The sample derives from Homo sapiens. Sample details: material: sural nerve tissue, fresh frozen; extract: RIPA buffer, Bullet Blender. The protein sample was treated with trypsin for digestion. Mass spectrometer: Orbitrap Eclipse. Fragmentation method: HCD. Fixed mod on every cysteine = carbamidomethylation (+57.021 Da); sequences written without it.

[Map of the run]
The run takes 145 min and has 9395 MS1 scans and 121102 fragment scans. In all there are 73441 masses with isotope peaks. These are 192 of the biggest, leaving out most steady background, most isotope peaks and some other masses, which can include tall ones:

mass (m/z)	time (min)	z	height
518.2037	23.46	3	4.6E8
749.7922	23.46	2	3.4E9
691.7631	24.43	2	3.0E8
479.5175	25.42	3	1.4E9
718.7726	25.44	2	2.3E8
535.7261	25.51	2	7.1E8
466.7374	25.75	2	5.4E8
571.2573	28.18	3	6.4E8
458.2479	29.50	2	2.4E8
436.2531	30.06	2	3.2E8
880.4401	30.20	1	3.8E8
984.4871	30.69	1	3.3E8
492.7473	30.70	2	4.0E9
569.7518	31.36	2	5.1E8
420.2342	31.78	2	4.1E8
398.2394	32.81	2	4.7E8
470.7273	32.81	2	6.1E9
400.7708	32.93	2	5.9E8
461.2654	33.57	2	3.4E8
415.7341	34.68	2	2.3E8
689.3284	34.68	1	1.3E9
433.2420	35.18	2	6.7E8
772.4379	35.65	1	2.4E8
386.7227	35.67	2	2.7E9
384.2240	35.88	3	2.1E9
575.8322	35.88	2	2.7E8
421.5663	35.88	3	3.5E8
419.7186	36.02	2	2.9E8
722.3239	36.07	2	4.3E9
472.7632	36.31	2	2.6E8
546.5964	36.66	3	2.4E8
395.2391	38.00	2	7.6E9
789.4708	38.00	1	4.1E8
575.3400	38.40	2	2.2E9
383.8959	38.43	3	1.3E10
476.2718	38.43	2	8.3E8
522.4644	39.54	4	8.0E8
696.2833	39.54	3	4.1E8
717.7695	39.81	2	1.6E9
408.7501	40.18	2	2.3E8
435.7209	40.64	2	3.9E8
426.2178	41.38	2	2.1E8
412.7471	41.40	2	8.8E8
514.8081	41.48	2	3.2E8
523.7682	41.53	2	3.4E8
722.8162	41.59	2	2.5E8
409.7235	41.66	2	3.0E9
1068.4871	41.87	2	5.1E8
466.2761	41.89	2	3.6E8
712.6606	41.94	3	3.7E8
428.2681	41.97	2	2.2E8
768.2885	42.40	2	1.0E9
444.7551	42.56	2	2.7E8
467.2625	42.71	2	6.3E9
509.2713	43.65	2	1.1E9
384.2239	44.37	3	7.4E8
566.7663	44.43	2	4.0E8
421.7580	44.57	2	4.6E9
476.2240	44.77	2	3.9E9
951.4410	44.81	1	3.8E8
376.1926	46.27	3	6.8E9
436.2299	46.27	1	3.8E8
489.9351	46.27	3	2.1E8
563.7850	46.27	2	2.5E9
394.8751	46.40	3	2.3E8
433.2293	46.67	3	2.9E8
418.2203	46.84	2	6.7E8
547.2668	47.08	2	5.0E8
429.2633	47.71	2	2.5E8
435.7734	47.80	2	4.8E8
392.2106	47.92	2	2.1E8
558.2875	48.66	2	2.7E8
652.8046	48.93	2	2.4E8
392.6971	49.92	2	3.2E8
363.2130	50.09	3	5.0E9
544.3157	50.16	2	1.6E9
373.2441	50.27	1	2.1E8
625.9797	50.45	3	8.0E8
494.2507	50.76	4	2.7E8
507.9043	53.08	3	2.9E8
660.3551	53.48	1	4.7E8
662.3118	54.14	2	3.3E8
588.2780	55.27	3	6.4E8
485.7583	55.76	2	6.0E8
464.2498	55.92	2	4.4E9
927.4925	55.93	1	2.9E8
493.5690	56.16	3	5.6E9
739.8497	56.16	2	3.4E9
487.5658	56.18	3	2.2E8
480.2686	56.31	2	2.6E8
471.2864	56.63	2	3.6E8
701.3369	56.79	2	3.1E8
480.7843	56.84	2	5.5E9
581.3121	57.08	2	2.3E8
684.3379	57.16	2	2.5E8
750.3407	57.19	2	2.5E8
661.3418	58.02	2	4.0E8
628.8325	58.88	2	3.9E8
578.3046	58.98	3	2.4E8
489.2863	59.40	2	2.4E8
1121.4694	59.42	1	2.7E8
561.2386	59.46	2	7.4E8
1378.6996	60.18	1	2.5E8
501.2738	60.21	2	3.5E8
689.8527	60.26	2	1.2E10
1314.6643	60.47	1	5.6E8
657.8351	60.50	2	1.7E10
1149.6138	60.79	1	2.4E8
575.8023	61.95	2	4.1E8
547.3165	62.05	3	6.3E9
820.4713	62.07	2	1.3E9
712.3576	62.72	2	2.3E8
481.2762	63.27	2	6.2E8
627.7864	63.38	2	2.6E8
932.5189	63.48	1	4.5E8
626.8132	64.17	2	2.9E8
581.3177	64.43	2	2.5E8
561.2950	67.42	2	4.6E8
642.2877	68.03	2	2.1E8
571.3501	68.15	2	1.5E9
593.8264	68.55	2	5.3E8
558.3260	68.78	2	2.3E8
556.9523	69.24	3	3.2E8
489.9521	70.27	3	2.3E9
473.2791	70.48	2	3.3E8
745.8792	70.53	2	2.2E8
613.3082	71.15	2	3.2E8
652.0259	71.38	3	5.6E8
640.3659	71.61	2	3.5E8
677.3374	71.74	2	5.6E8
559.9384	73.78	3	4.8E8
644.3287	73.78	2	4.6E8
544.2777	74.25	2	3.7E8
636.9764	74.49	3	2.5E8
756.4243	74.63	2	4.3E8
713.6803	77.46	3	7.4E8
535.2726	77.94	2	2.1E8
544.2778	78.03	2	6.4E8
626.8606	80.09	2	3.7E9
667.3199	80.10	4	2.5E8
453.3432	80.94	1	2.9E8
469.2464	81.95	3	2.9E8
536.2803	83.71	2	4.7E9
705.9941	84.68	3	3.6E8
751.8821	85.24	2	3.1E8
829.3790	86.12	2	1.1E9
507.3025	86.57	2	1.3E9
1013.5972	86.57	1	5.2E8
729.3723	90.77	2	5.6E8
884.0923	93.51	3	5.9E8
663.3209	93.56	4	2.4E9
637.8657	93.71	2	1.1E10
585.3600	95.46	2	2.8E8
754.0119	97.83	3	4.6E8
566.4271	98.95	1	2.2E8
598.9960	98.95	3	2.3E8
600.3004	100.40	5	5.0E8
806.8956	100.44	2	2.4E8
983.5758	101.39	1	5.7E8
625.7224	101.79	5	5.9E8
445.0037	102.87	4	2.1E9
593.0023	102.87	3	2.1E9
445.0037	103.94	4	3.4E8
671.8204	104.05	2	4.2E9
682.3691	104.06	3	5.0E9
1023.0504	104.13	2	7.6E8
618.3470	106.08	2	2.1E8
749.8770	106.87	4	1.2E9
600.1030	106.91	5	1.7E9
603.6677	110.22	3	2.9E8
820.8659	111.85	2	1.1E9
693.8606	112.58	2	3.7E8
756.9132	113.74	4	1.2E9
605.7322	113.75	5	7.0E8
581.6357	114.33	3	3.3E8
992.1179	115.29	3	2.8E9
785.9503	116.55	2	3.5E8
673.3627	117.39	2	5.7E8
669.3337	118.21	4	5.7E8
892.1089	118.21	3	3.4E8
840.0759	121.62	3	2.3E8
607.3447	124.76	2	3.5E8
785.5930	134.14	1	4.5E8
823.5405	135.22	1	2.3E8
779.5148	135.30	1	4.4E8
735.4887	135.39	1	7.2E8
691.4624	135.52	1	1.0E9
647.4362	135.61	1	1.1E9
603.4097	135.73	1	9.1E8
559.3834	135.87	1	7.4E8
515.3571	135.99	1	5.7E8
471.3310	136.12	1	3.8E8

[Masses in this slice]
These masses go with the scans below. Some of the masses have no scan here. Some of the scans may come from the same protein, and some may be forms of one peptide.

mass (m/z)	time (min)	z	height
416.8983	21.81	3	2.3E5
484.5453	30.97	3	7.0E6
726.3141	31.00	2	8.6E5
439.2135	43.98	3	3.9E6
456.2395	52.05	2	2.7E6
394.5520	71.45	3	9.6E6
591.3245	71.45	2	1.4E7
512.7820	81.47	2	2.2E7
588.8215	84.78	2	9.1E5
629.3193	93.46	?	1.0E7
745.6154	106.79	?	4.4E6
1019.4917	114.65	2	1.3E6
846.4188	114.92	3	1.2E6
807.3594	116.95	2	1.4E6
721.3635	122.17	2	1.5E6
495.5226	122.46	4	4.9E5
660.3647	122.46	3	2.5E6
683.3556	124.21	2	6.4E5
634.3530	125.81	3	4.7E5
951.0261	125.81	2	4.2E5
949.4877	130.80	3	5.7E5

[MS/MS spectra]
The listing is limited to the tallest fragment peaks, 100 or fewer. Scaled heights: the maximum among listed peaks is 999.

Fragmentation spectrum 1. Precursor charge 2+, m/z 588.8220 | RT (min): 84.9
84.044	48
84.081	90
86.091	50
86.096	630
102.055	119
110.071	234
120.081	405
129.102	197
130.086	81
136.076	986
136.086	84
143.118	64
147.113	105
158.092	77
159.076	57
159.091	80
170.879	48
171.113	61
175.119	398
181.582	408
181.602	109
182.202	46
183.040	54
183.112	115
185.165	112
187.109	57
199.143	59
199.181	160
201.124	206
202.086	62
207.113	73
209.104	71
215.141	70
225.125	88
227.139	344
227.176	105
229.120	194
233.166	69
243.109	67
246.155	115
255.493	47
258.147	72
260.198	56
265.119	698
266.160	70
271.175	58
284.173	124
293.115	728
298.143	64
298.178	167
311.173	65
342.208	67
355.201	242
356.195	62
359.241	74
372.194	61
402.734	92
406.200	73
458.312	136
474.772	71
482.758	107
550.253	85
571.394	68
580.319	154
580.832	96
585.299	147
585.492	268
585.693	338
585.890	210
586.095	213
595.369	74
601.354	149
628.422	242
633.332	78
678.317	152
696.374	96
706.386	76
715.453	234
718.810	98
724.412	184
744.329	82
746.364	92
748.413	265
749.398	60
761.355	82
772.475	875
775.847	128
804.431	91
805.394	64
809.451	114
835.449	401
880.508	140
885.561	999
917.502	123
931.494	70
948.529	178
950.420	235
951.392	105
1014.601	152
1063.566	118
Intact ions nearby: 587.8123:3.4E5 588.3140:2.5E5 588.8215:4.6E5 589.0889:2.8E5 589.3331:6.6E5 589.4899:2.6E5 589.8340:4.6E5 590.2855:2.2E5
Fragment ions: 175.119: y1 +R; 246.155: y2 +A; 359.241: y3 +I; 601.354: y5 +NQ; 748.413: y6 +F; 835.449: y7 +S; 948.529: y8 +L; 474.772: y8++; 1063.566: y9 +D; 229.120: b2 +LD; 342.208: b3 +L; 931.494: b8; 158.092: y1-NH3; 201.124: a2; 580.319: prec-NH3++; 356.195: NQI internal; 84.044: imm Q-NH3; 86.096: imm L/I; 120.081: imm F
ID: LDLSFNQIAR (0.99)
From: Lumican (LUM, P51884)

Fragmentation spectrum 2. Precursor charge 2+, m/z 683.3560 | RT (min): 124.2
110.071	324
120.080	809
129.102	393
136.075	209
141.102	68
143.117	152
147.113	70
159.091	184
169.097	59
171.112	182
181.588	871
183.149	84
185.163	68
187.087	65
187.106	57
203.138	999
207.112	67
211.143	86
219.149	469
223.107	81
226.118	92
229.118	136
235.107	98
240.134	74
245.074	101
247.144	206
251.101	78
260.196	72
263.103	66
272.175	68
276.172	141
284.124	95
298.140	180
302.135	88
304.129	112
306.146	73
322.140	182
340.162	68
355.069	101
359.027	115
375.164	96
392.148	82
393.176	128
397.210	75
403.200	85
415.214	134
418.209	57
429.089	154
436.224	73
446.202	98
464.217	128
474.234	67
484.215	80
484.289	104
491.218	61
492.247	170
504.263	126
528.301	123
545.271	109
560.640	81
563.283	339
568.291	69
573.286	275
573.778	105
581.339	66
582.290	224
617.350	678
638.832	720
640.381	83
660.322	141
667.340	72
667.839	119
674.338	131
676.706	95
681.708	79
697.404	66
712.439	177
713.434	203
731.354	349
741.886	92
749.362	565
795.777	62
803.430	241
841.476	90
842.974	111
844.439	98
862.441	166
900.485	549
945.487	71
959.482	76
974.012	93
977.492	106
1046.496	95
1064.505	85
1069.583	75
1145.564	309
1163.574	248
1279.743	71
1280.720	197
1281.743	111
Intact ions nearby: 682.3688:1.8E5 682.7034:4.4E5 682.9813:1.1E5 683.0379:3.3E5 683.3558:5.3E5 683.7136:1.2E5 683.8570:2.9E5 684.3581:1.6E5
Fragment ions: 203.138: y2 +LA; 504.263: y5 +DSV; 617.350: y6 +I; 803.430: y7 +W; 171.112: b2 +VA; 492.247: b5 +SYA; 563.283: b6 +A; 749.362: b7 +W; 862.441: b8 +I; 1064.505: b10 +DS; 1163.574: b11 +V; 240.134: b3-H2O; 403.200: b4-H2O; 474.234: b5-H2O; 545.271: b6-H2O; 731.354: b7-H2O; 844.439: b8-H2O; 1046.496: b10-H2O; 1145.564: b11-H2O; 143.117: a2; 284.124: DSV-H2O internal; 302.135: DSV internal; 304.129: ASY-H2O internal; 306.146: YAA internal; 322.140: ASY internal; 393.176: ASYA internal; 136.075: imm Y; 159.091: imm W
ID: VASYAAWIDSVLA (0.99)
From: Complement factor D (CFD, P00746)

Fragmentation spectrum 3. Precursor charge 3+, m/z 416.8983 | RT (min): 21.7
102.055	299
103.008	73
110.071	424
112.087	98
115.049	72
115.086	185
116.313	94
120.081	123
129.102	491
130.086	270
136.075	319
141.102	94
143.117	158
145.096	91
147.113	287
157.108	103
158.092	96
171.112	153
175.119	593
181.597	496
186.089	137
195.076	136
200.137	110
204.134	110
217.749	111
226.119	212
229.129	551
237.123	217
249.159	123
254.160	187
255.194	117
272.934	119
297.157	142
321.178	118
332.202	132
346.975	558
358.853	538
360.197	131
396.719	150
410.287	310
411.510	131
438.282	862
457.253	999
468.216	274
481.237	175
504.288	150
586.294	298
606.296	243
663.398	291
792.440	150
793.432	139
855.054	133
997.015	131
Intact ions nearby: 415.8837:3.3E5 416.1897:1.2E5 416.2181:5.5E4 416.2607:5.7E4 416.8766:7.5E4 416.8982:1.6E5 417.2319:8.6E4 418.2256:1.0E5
Fragment ions: 175.119: y1 +R; 360.197: y3 +AN; 457.253: y4 +P; 229.129: y4++; 586.294: y5 +E; 254.160: b2 +RP; 438.282: b4 +LA; 663.398: b6 +PQ; 332.202: b6++; 792.440: b7 +E; 396.719: b7++; 157.108: y1-H2O; 158.092: y1-NH3; 410.287: a4; 297.157: APQ internal; 102.055: imm E; 112.087: imm R-NH3
ID: RPLAPQEPANR (0.99)
From: Coiled-coil and C2 domain-containing protein 1B (CC2D1B, Q5T0F9)

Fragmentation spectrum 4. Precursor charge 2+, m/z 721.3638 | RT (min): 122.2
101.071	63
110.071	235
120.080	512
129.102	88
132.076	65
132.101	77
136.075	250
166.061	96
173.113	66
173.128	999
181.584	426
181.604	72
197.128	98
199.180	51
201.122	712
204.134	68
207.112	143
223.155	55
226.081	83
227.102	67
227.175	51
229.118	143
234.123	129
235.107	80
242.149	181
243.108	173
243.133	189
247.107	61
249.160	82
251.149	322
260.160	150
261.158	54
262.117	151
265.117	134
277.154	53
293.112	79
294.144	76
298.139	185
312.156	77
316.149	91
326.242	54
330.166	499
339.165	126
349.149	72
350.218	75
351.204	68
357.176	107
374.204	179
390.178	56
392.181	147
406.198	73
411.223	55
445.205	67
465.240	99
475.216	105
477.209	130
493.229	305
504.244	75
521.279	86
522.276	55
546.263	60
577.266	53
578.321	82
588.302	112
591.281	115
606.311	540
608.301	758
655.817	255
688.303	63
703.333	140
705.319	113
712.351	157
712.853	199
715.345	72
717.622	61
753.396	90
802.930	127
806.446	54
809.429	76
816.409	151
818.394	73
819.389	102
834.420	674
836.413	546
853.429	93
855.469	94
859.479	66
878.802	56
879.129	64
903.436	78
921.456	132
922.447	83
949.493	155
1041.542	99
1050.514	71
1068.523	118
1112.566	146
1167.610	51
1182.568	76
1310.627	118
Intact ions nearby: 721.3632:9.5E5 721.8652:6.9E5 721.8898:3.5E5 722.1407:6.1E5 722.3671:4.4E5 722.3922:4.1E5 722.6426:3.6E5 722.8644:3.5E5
Fragment ions: 132.101: y1 +I; 260.160: y2 +Q; 374.204: y3 +N; 608.301: y5 +SF; 836.413: y7 +DL; 949.493: y8 +L; 1112.566: y9 +Y; 201.122: b2 +SL; 330.166: b3 +E; 493.229: b4 +Y; 606.311: b5 +L; 834.420: b7 +DL; 921.456: b8 +S; 1068.523: b9 +F; 1182.568: b10 +N; 1310.627: b11 +Q; 242.149: y2-H2O; 243.133: y2-NH3; 357.176: y3-NH3; 504.244: y4-NH3; 591.281: y5-NH3; 818.394: y7-H2O; 819.389: y7-NH3; 312.156: b3-H2O; 475.216: b4-H2O; 588.302: b5-H2O; 703.333: b6-H2O; 816.409: b7-H2O; 903.436: b8-H2O; 1050.514: b9-H2O; 173.128: a2; 578.321: a5; 712.351: prec-H2O++; 712.853: prec-NH3++; 207.112: SF-CO internal; 229.118: LD internal; 234.123: FN-CO internal; 235.107: SF internal; 243.108: NQ internal; 249.160: YL-CO internal; 262.117: FN internal; 265.117: EY-CO internal; 277.154: YL internal; 293.112: EY internal; 298.139: DLS-H2O internal; 316.149: DLS internal; 349.149: SFN internal; 390.178: FNQ internal; 392.181: YLD internal; 406.198: LEY internal; 477.209: SFNQ internal; 101.071: imm Q; 120.080: imm F; 136.075: imm Y
ID: SLEYLDLSFNQI (0.99)
From: Lumican (LUM, P51884)

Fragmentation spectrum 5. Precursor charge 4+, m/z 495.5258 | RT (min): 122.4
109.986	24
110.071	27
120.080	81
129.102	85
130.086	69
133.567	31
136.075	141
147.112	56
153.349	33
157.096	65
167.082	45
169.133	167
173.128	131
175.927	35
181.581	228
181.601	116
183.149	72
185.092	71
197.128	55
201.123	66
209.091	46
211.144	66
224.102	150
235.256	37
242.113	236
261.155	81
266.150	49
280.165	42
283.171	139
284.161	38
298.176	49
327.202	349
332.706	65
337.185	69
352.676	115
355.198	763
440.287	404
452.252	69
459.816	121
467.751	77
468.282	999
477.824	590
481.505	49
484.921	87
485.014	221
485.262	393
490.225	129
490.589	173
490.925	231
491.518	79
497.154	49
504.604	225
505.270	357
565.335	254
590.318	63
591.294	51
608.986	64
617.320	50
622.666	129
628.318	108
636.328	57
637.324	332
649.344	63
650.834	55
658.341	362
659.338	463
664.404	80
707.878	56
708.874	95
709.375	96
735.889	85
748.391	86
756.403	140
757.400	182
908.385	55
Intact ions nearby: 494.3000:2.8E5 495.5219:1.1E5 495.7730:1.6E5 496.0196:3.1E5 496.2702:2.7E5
Fragment ions: 147.112: y1 +K; 261.155: y2 +N; 658.341: y11++; 707.878: y12++ +V; 756.403: y13++ +P; 211.144: b2 +LP; 298.176: b3 +S; 355.198: b4 +G; 468.282: b5 +L; 565.335: b6 +P; 664.404: b7 +V; 129.102: y1-H2O; 130.086: y1-NH3; 649.344: y11-H2O++; 280.165: b3-H2O; 337.185: b4-H2O; 183.149: a2; 327.202: a4; 440.287: a5; 224.102: PSG-H2O internal; 242.113: PSG internal; 266.150: PVS-H2O internal; 284.161: PVS internal; 452.252: PSGLP internal; 136.075: imm Y
ID: LPSGLPVSLLTLYLDNNK with a sodium ion in place of a proton (+21.982 Da); the site is not settled (0.40)
From: Lumican (LUM, P51884), if the peptide is right

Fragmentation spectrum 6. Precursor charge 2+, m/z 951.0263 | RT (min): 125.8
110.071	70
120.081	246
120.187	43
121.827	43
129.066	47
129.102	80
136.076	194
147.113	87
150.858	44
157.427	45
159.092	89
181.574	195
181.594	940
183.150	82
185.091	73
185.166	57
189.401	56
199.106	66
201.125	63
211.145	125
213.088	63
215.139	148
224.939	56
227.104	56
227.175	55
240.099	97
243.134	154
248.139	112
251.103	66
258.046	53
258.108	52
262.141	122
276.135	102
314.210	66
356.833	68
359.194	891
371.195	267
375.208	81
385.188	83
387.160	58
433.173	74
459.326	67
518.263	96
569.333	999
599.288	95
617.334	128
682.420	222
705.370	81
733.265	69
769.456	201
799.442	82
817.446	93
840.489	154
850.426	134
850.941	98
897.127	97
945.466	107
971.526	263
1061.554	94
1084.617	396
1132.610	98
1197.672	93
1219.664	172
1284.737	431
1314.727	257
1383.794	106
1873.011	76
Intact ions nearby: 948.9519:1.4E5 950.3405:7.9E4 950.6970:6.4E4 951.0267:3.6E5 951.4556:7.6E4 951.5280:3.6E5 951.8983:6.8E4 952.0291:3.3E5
Fragment ions: 147.113: y1 +K; 262.141: y2 +D; 359.194: y3 +P; 569.333: y5 +PL; 682.420: y6 +I; 769.456: y7 +S; 840.489: y8 +A; 971.526: y9 +M; 1084.617: y10 +L; 1284.737: y12 +SI; 1383.794: y13 +V; 243.134: b2 +LE; 371.195: b3 +Q; 518.263: b4 +F; 617.334: b5 +V; 817.446: b7 +SI; 1061.554: b9 +LM; 1132.610: b10 +A; 129.102: y1-H2O; 799.442: b7-H2O; 1314.727: b12-H2O; 215.139: a2; 183.150: IP-CO internal; 185.091: PD-CO internal; 201.125: SI internal; 211.145: IP internal; 213.088: PD internal; 227.175: IL internal; 240.099: EQ-H2O internal; 248.139: QF-CO internal; 258.108: EQ internal; 276.135: QF internal; 314.210: SIL internal; 120.081: imm F
ID: LEQFVSILMASIPLPDK (0.99)
From: Purine nucleoside phosphorylase (PNP, P00491)

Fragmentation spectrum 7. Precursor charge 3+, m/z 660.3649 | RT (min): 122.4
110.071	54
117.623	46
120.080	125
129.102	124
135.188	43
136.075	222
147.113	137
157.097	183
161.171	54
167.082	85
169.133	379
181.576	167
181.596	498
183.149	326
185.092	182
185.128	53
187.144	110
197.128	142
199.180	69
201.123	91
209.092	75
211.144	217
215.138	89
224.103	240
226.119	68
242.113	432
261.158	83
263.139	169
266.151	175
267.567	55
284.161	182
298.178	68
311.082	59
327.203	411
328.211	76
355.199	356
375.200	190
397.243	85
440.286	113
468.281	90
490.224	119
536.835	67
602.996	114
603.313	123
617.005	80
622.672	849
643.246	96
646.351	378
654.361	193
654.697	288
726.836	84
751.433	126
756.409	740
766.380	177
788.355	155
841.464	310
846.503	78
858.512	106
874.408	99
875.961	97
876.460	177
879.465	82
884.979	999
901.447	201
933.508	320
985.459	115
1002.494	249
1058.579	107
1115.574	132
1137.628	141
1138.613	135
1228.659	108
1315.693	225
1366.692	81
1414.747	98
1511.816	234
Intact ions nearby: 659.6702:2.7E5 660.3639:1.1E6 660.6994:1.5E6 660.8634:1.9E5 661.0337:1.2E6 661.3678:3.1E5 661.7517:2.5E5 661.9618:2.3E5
Fragment ions: nothing assigned
ID: no reliable match

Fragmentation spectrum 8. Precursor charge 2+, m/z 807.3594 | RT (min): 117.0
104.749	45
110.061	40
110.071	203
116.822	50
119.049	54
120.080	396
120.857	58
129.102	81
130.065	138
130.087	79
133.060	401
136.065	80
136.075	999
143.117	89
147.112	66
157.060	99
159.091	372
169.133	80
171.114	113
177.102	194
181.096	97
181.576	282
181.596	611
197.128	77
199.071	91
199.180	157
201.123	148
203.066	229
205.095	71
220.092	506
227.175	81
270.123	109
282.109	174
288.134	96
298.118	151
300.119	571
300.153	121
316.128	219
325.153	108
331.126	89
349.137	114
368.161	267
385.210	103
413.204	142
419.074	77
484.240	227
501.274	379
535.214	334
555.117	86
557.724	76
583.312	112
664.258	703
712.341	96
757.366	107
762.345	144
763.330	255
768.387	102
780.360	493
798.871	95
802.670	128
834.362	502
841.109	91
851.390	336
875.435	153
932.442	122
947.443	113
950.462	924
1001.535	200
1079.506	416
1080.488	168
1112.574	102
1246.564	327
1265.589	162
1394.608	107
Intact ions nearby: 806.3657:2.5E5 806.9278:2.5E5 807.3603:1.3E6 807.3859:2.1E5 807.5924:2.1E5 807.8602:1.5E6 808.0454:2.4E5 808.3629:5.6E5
Fragment ions: 133.060: y1 +N; 220.092: y2 +S; 349.137: y3 +E; 535.214: y4 +W; 664.258: y5 +E; 763.330: y6 +V; 834.362: y7 +A; 947.443: y8 +I; 1246.564: y11 +PSD; 205.095: b2 +GF; 368.161: b3 +Y; 780.360: b7; 851.390: b8 +A; 950.462: b9 +V; 1079.506: b10 +E; 1265.589: b11 +W; 1394.608: b12 +E; 203.066: y2-NH3; 331.126: y3-H2O; 762.345: b7-H2O; 932.442: b9-H2O; 177.102: a2; 143.117: AV-CO internal; 171.114: AV internal; 282.109: PSD-H2O internal; 288.134: EW-CO internal; 298.118: EW-H2O internal; 300.119: PSD internal; 300.153: DIA internal; 316.128: EW internal; 413.204: PSDI internal; 484.240: PSDIA internal; 583.312: PSDIAV internal; 120.080: imm F; 136.075: imm Y; 159.091: imm W
ID: GFYPSDIAVEWESN (0.99)
From: Immunoglobulin gamma-1 heavy chain (P0DOX5) (or a close relative)

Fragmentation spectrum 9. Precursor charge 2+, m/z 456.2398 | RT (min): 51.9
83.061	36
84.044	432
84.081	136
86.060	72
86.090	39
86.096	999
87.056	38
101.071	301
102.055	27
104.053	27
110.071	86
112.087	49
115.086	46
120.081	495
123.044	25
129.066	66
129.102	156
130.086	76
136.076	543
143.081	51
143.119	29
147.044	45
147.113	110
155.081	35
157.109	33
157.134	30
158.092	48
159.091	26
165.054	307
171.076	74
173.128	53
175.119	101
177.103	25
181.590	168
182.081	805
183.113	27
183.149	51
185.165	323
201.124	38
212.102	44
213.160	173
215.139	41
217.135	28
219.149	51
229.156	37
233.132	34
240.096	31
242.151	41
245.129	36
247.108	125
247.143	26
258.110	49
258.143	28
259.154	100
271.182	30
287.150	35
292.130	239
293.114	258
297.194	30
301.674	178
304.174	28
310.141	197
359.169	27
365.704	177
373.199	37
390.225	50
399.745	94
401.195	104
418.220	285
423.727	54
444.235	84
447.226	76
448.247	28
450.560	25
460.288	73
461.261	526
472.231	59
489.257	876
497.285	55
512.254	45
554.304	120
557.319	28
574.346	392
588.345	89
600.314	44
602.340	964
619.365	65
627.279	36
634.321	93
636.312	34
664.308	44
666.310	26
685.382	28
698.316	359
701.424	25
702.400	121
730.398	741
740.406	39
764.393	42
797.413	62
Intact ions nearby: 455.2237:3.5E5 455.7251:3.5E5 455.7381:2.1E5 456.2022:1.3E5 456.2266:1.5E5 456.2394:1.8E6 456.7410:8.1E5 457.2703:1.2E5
Fragment ions: 182.081: y1 +Y; 310.141: y2 +Q; 304.174: b2 +RF; 418.220: b3 +N; 489.257: b4 +A; 245.129: b4++; 602.340: b5 +L; 301.674: b5++; 730.398: b6 +Q; 365.704: b6++; 292.130: y2-H2O; 293.114: y2-NH3; 287.150: b2-NH3; 401.195: b3-NH3; 472.231: b4-NH3; 390.225: a3; 461.261: a4; 574.346: a5; 702.400: a6; 242.151: LQ internal; 84.044: imm Q-NH3; 86.096: imm L/I; 87.056: imm N; 101.071: imm Q; 112.087: imm R-NH3; 120.081: imm F; 136.076: imm Y
ID: RFNALQY (0.90)
From: Lumican (LUM, P51884)

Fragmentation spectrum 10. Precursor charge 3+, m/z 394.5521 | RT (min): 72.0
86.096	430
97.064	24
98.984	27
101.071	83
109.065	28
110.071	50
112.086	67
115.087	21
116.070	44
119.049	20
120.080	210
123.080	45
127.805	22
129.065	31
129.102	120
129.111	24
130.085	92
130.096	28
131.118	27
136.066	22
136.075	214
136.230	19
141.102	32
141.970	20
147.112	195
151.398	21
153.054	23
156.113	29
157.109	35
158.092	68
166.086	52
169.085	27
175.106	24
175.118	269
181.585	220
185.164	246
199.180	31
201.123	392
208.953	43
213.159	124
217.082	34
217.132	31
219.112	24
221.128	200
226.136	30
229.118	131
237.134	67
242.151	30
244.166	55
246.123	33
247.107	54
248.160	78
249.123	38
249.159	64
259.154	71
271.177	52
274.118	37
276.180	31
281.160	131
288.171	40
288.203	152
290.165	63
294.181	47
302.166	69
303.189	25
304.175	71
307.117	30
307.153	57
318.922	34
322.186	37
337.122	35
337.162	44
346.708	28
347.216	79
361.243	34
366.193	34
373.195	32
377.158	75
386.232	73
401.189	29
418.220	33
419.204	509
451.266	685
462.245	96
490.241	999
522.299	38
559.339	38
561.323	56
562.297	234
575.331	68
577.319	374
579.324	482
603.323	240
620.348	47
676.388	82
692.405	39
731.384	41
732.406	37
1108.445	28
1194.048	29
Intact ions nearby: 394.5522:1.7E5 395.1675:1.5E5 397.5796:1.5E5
Fragment ions: 175.118: y1 +R; 288.203: y2 +L; 451.266: y3 +Y; 226.136: y3++; 579.324: y4 +Q; 290.165: y4++; 692.405: y5 +L; 346.708: y5++; 304.175: b2 +RF; 419.204: b3 +N[Deamidated]; 490.241: b4 +A; 603.323: b5 +L; 302.166: b5++; 731.384: b6 +Q; 366.193: b6++; 157.109: y1-H2O; 158.092: y1-NH3; 271.177: y2-NH3; 562.297: y4-NH3; 401.189: b3-H2O; 129.111: a1; 276.180: a2; 462.245: a4; 575.331: a5; 242.151: LQ internal; 86.096: imm L/I; 101.071: imm Q; 112.086: imm R-NH3; 120.080: imm F; 136.075: imm Y
ID: RFN[Deamidated]ALQYLR (0.99)
From: Lumican (LUM, P51884)

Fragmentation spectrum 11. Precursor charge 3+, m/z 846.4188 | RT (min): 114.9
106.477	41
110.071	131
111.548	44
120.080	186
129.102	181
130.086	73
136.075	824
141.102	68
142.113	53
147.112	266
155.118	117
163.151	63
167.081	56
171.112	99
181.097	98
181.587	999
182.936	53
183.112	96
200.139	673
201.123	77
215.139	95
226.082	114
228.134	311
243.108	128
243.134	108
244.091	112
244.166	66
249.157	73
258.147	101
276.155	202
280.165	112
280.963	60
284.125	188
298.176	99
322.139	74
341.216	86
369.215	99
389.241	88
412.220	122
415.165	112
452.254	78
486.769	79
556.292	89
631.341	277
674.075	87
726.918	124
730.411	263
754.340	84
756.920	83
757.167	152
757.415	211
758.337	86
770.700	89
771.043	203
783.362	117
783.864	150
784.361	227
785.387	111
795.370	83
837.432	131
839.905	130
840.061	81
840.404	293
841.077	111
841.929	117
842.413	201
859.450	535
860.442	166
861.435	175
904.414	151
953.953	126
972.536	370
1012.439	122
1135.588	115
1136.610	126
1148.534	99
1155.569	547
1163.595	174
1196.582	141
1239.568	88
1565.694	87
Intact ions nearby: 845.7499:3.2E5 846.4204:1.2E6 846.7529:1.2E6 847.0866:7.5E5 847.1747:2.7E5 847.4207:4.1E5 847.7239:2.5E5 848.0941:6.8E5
Fragment ions: 147.112: y1 +K; 276.155: y2 +E; 389.241: y3 +L; 631.341: y5 +NQ; 730.411: y6 +V; 859.450: y7 +E; 972.536: y8 +L; 486.769: y8++; 1135.588: y9 +Y; 1155.569: y19++; 228.134: b2 +NI; 1239.568: b11; 1565.694: b13 +YY; 129.102: y1-H2O; 130.086: y1-NH3; 258.147: y2-H2O; 842.413: y7-NH3; 200.139: a2; 840.404: prec-H2O+++; 183.112: TV-H2O internal; 201.123: TV internal; 215.139: LE-CO internal; 226.082: NE-H2O internal; 243.108: NQ internal; 243.134: LE internal; 244.091: NE internal; 280.165: PTV-H2O internal; 298.176: PTV internal; 412.220: PTVN internal; 136.075: imm Y
ID: NIPTVNEN[Deamidated]LENYYLEVNQLEK (0.30); else NIPTVN[Deamidated]ENLENYYLEVNQLEK (0.30); else NIPTVNENLEN[Deamidated]YYLEVNQLEK (0.30)
The fragments leave the site open.
From: Lumican (LUM, P51884)

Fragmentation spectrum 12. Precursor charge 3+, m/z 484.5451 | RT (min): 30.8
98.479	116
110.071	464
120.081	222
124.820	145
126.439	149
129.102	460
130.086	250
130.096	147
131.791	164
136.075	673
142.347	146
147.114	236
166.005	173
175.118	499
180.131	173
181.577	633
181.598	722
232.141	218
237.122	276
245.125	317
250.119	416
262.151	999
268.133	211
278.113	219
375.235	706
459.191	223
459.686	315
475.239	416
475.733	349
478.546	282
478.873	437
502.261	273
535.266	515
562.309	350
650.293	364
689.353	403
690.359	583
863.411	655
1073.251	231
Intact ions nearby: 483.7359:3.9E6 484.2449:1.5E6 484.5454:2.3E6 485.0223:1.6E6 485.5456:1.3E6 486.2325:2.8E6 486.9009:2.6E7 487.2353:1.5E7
Fragment ions: 175.118: y1 +R; 262.151: y2 +S; 375.235: y3 +I; 535.266: y4 +C; 268.133: y4++; 650.293: y5 +D; 245.125: y2-NH3; 478.546: prec-H2O+++; 478.873: prec-NH3+++; 110.071: imm H; 120.081: imm F
ID: TFHEASEDCISR (0.90)
From: Tetranectin (CLEC3B, P05452)

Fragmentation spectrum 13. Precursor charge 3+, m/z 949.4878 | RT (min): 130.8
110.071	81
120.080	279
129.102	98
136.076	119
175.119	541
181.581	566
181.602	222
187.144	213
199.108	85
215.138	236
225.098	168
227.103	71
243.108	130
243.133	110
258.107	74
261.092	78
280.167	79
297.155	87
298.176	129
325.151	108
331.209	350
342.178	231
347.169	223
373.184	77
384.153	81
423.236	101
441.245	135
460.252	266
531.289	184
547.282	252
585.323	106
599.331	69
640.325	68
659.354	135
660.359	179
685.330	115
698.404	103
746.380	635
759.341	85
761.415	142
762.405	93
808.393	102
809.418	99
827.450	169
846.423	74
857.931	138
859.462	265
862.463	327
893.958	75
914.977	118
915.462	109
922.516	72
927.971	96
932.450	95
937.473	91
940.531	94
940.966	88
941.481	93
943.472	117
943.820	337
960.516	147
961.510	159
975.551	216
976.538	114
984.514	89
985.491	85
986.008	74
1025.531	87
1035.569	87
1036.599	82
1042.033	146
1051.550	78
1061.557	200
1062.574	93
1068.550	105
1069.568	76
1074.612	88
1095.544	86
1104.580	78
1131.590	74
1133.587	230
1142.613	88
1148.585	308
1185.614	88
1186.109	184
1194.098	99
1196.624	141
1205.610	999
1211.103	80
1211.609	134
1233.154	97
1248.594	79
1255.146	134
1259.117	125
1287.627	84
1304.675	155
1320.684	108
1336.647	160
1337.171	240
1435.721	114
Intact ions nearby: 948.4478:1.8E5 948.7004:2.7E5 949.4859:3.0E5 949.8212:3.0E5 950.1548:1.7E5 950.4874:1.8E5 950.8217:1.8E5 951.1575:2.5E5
Fragment ions: 175.119: y1 +R; 331.209: y3 +GV; 460.252: y4 +E; 531.289: y5 +A; 659.354: y6 +Q; 746.380: y7 +S; 859.462: y8 +L; 960.516: y9 +T; 1061.557: y10 +T; 1148.585: y11 +S; 215.138: b2 +TL; 585.323: b5 +EQL; 698.404: b6 +L; 827.450: b7 +E; 940.531: b8 +I; 922.516: b8-H2O; 187.144: a2; 943.472: prec-H2O+++; 943.820: prec-NH3+++; 258.107: AEG internal
ID: TLEQLLEIQGAMEELSTTLSQAEGVR (0.99)
From: Dystrophin-related protein 2 (DRP2, Q13474)

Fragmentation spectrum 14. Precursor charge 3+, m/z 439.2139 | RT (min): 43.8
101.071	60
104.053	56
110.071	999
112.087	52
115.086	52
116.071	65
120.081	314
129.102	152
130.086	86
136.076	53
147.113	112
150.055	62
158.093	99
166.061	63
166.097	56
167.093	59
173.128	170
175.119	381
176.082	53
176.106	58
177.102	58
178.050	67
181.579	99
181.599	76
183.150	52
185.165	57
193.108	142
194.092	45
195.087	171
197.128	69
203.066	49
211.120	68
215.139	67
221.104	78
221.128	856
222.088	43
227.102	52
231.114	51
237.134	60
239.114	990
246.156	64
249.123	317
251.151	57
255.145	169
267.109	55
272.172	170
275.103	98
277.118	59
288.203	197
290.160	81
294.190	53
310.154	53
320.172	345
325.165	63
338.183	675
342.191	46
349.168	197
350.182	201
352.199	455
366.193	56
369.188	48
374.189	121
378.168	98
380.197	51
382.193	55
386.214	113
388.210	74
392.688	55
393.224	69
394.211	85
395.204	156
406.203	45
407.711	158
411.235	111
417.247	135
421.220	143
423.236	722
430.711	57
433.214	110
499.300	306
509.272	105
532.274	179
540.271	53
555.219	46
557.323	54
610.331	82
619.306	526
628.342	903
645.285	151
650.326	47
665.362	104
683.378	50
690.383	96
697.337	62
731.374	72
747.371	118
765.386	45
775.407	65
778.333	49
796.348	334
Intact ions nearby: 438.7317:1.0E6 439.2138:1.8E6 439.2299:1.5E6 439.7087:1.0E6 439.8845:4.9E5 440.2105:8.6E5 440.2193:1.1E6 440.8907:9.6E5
Fragment ions: 147.113: y1 +K; 697.337: y6; 349.168: y6++; 392.688: y7++ +S; 532.274: b5; 619.306: b6 +S; 129.102: y1-H2O; 130.086: y1-NH3; 173.128: a2; 433.214: prec-H2O+++; 104.053: imm M; 110.071: imm H
ID: ISVTMSDNSHPK (0.25)
From: Protocadherin Fat 3 (FAT3, Q8TDW7), if the peptide is right

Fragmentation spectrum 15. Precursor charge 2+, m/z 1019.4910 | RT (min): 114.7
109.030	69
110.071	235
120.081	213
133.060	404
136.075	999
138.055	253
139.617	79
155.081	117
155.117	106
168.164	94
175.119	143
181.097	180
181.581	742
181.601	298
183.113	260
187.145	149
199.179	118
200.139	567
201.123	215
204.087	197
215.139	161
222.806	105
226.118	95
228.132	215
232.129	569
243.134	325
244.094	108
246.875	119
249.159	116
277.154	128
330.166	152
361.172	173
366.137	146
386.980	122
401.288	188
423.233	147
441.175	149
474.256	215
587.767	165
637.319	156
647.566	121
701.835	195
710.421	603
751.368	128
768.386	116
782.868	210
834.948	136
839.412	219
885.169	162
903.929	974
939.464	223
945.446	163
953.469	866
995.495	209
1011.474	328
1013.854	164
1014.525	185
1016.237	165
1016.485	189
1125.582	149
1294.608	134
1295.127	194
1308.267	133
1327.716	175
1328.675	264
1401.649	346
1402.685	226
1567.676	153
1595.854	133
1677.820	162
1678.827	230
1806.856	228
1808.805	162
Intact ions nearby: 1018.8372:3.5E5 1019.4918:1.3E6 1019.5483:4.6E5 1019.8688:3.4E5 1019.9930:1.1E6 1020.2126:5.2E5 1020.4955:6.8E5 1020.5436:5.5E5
Fragment ions: 133.060: y1 +N; 232.129: y2 +V; 361.172: y3 +E; 474.256: y4 +L; 637.319: y5 +Y; 228.132: b2 +NI; 768.386: b7; 1401.649: b12; 1677.820: b14 +YL; 1806.856: b15 +E; 751.368: b7-NH3; 200.139: a2; 441.175: NYY internal; 136.075: imm Y; 1678.827: b14 M+1
ID: NIPTVNENLENYYLEVN (0.90)
From: Lumican (LUM, P51884)

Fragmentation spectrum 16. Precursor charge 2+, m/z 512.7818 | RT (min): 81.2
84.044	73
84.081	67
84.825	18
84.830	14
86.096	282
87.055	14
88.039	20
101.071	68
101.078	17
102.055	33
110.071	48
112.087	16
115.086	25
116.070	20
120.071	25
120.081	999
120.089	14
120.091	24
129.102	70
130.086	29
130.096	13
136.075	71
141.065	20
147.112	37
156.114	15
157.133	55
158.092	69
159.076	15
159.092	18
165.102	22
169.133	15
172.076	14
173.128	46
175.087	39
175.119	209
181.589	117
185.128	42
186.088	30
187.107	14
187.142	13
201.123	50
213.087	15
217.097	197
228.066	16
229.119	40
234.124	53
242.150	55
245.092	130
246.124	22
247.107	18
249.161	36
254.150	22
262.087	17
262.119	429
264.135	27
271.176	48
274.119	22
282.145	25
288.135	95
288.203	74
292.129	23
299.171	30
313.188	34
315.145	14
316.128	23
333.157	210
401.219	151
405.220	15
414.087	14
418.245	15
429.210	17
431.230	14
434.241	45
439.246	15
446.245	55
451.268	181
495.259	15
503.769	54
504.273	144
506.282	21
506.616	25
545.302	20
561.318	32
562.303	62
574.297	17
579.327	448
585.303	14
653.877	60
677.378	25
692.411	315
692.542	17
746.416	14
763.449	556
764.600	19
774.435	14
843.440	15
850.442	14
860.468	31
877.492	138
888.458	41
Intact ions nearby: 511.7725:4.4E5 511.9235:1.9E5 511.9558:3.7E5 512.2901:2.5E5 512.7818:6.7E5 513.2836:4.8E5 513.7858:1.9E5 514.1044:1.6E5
Against scan 10, this peptide measures about 157.09 Da lighter. Recurring here: scan 10's y1, y2, y3, y4 and y5. Moved by the same mass: scan 10's b3 to 262.119 (b2 here), b4 to 333.157 (b3 here), b5 to 446.245 (b4 here), b6 to 574.297 (b5 here).
Fragment ions: 175.119: y1 +R; 288.203: y2 +L; 451.268: y3 +Y; 579.327: y4 +Q; 692.411: y5 +L; 763.449: y6 +A; 877.492: y7 +N; 439.246: y7++; 262.119: b2 +FN; 333.157: b3 +A; 446.245: b4 +L; 574.297: b5 +Q; 850.442: b7 +YL; 158.092: y1-NH3; 271.176: y2-NH3; 434.241: y3-NH3; 561.318: y4-H2O; 562.303: y4-NH3; 746.416: y6-NH3; 860.468: y7-NH3; 245.092: b2-NH3; 315.145: b3-H2O; 316.128: b3-NH3; 429.210: b4-NH3; 234.124: a2; 418.245: a4; 504.273: prec-NH3++; 157.133: AL-CO internal; 185.128: AL internal; 186.088: NA internal; 242.150: LQ internal; 264.135: QY-CO internal; 292.129: QY internal; 299.171: NAL internal; 313.188: ALQ internal; 84.044: imm Q-NH3; 86.096: imm L/I; 87.055: imm N; 101.071: imm Q; 112.087: imm R-NH3; 120.081: imm F; 136.075: imm Y
ID: FNALQYLR (0.99)
From: Lumican (LUM, P51884)

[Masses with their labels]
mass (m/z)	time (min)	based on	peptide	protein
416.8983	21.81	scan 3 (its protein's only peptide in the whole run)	RPLAPQEPANR	CC2D1B (rests on one peptide)
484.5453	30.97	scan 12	TFHEASEDCISR	CLEC3B
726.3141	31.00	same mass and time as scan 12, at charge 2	TFHEASEDCISR	CLEC3B
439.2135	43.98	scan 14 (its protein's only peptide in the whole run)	ISVTMSDNSHPK (only a guess)	FAT3, if the peptide is right (rests on one peptide)
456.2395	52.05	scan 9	RFNALQY	LUM
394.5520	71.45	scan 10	RFN[Deamidated]ALQYLR	LUM
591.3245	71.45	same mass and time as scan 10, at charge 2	RFN[Deamidated]ALQYLR	LUM
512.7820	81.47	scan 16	FNALQYLR	LUM
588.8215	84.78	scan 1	LDLSFNQIAR	LUM
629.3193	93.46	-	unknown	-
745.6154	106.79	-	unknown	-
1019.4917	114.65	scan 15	NIPTVNENLENYYLEVN	LUM
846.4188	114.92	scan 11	NIPTVNEN[Deamidated]LENYYLEVNQLEK (site uncertain)	LUM
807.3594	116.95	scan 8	GFYPSDIAVEWESN	Immunoglobulin gamma-1 heavy chain (P0DOX5) (or a close relative)
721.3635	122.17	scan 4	SLEYLDLSFNQI	LUM
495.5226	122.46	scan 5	LPSGLPVSLLTLYLDNNK plus a sodium ion in place of a proton (+21.982 Da), site not determined (only a guess)	LUM, if the peptide is right
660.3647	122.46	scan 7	unknown	-
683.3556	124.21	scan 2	VASYAAWIDSVLA	CFD
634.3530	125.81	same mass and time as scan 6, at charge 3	LEQFVSILMASIPLPDK	PNP
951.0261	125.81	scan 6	LEQFVSILMASIPLPDK	PNP
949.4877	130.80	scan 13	TLEQLLEIQGAMEELSTTLSQAEGVR	DRP2

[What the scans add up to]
- Scans 1, 4, 9, 10, 11, 15 and 16: 7 peptides of Lumican (LUM, P51884). These scans cover residues 185-198, 227-235 and 268-288 of its 338 residues. Scan 5 may belong here too.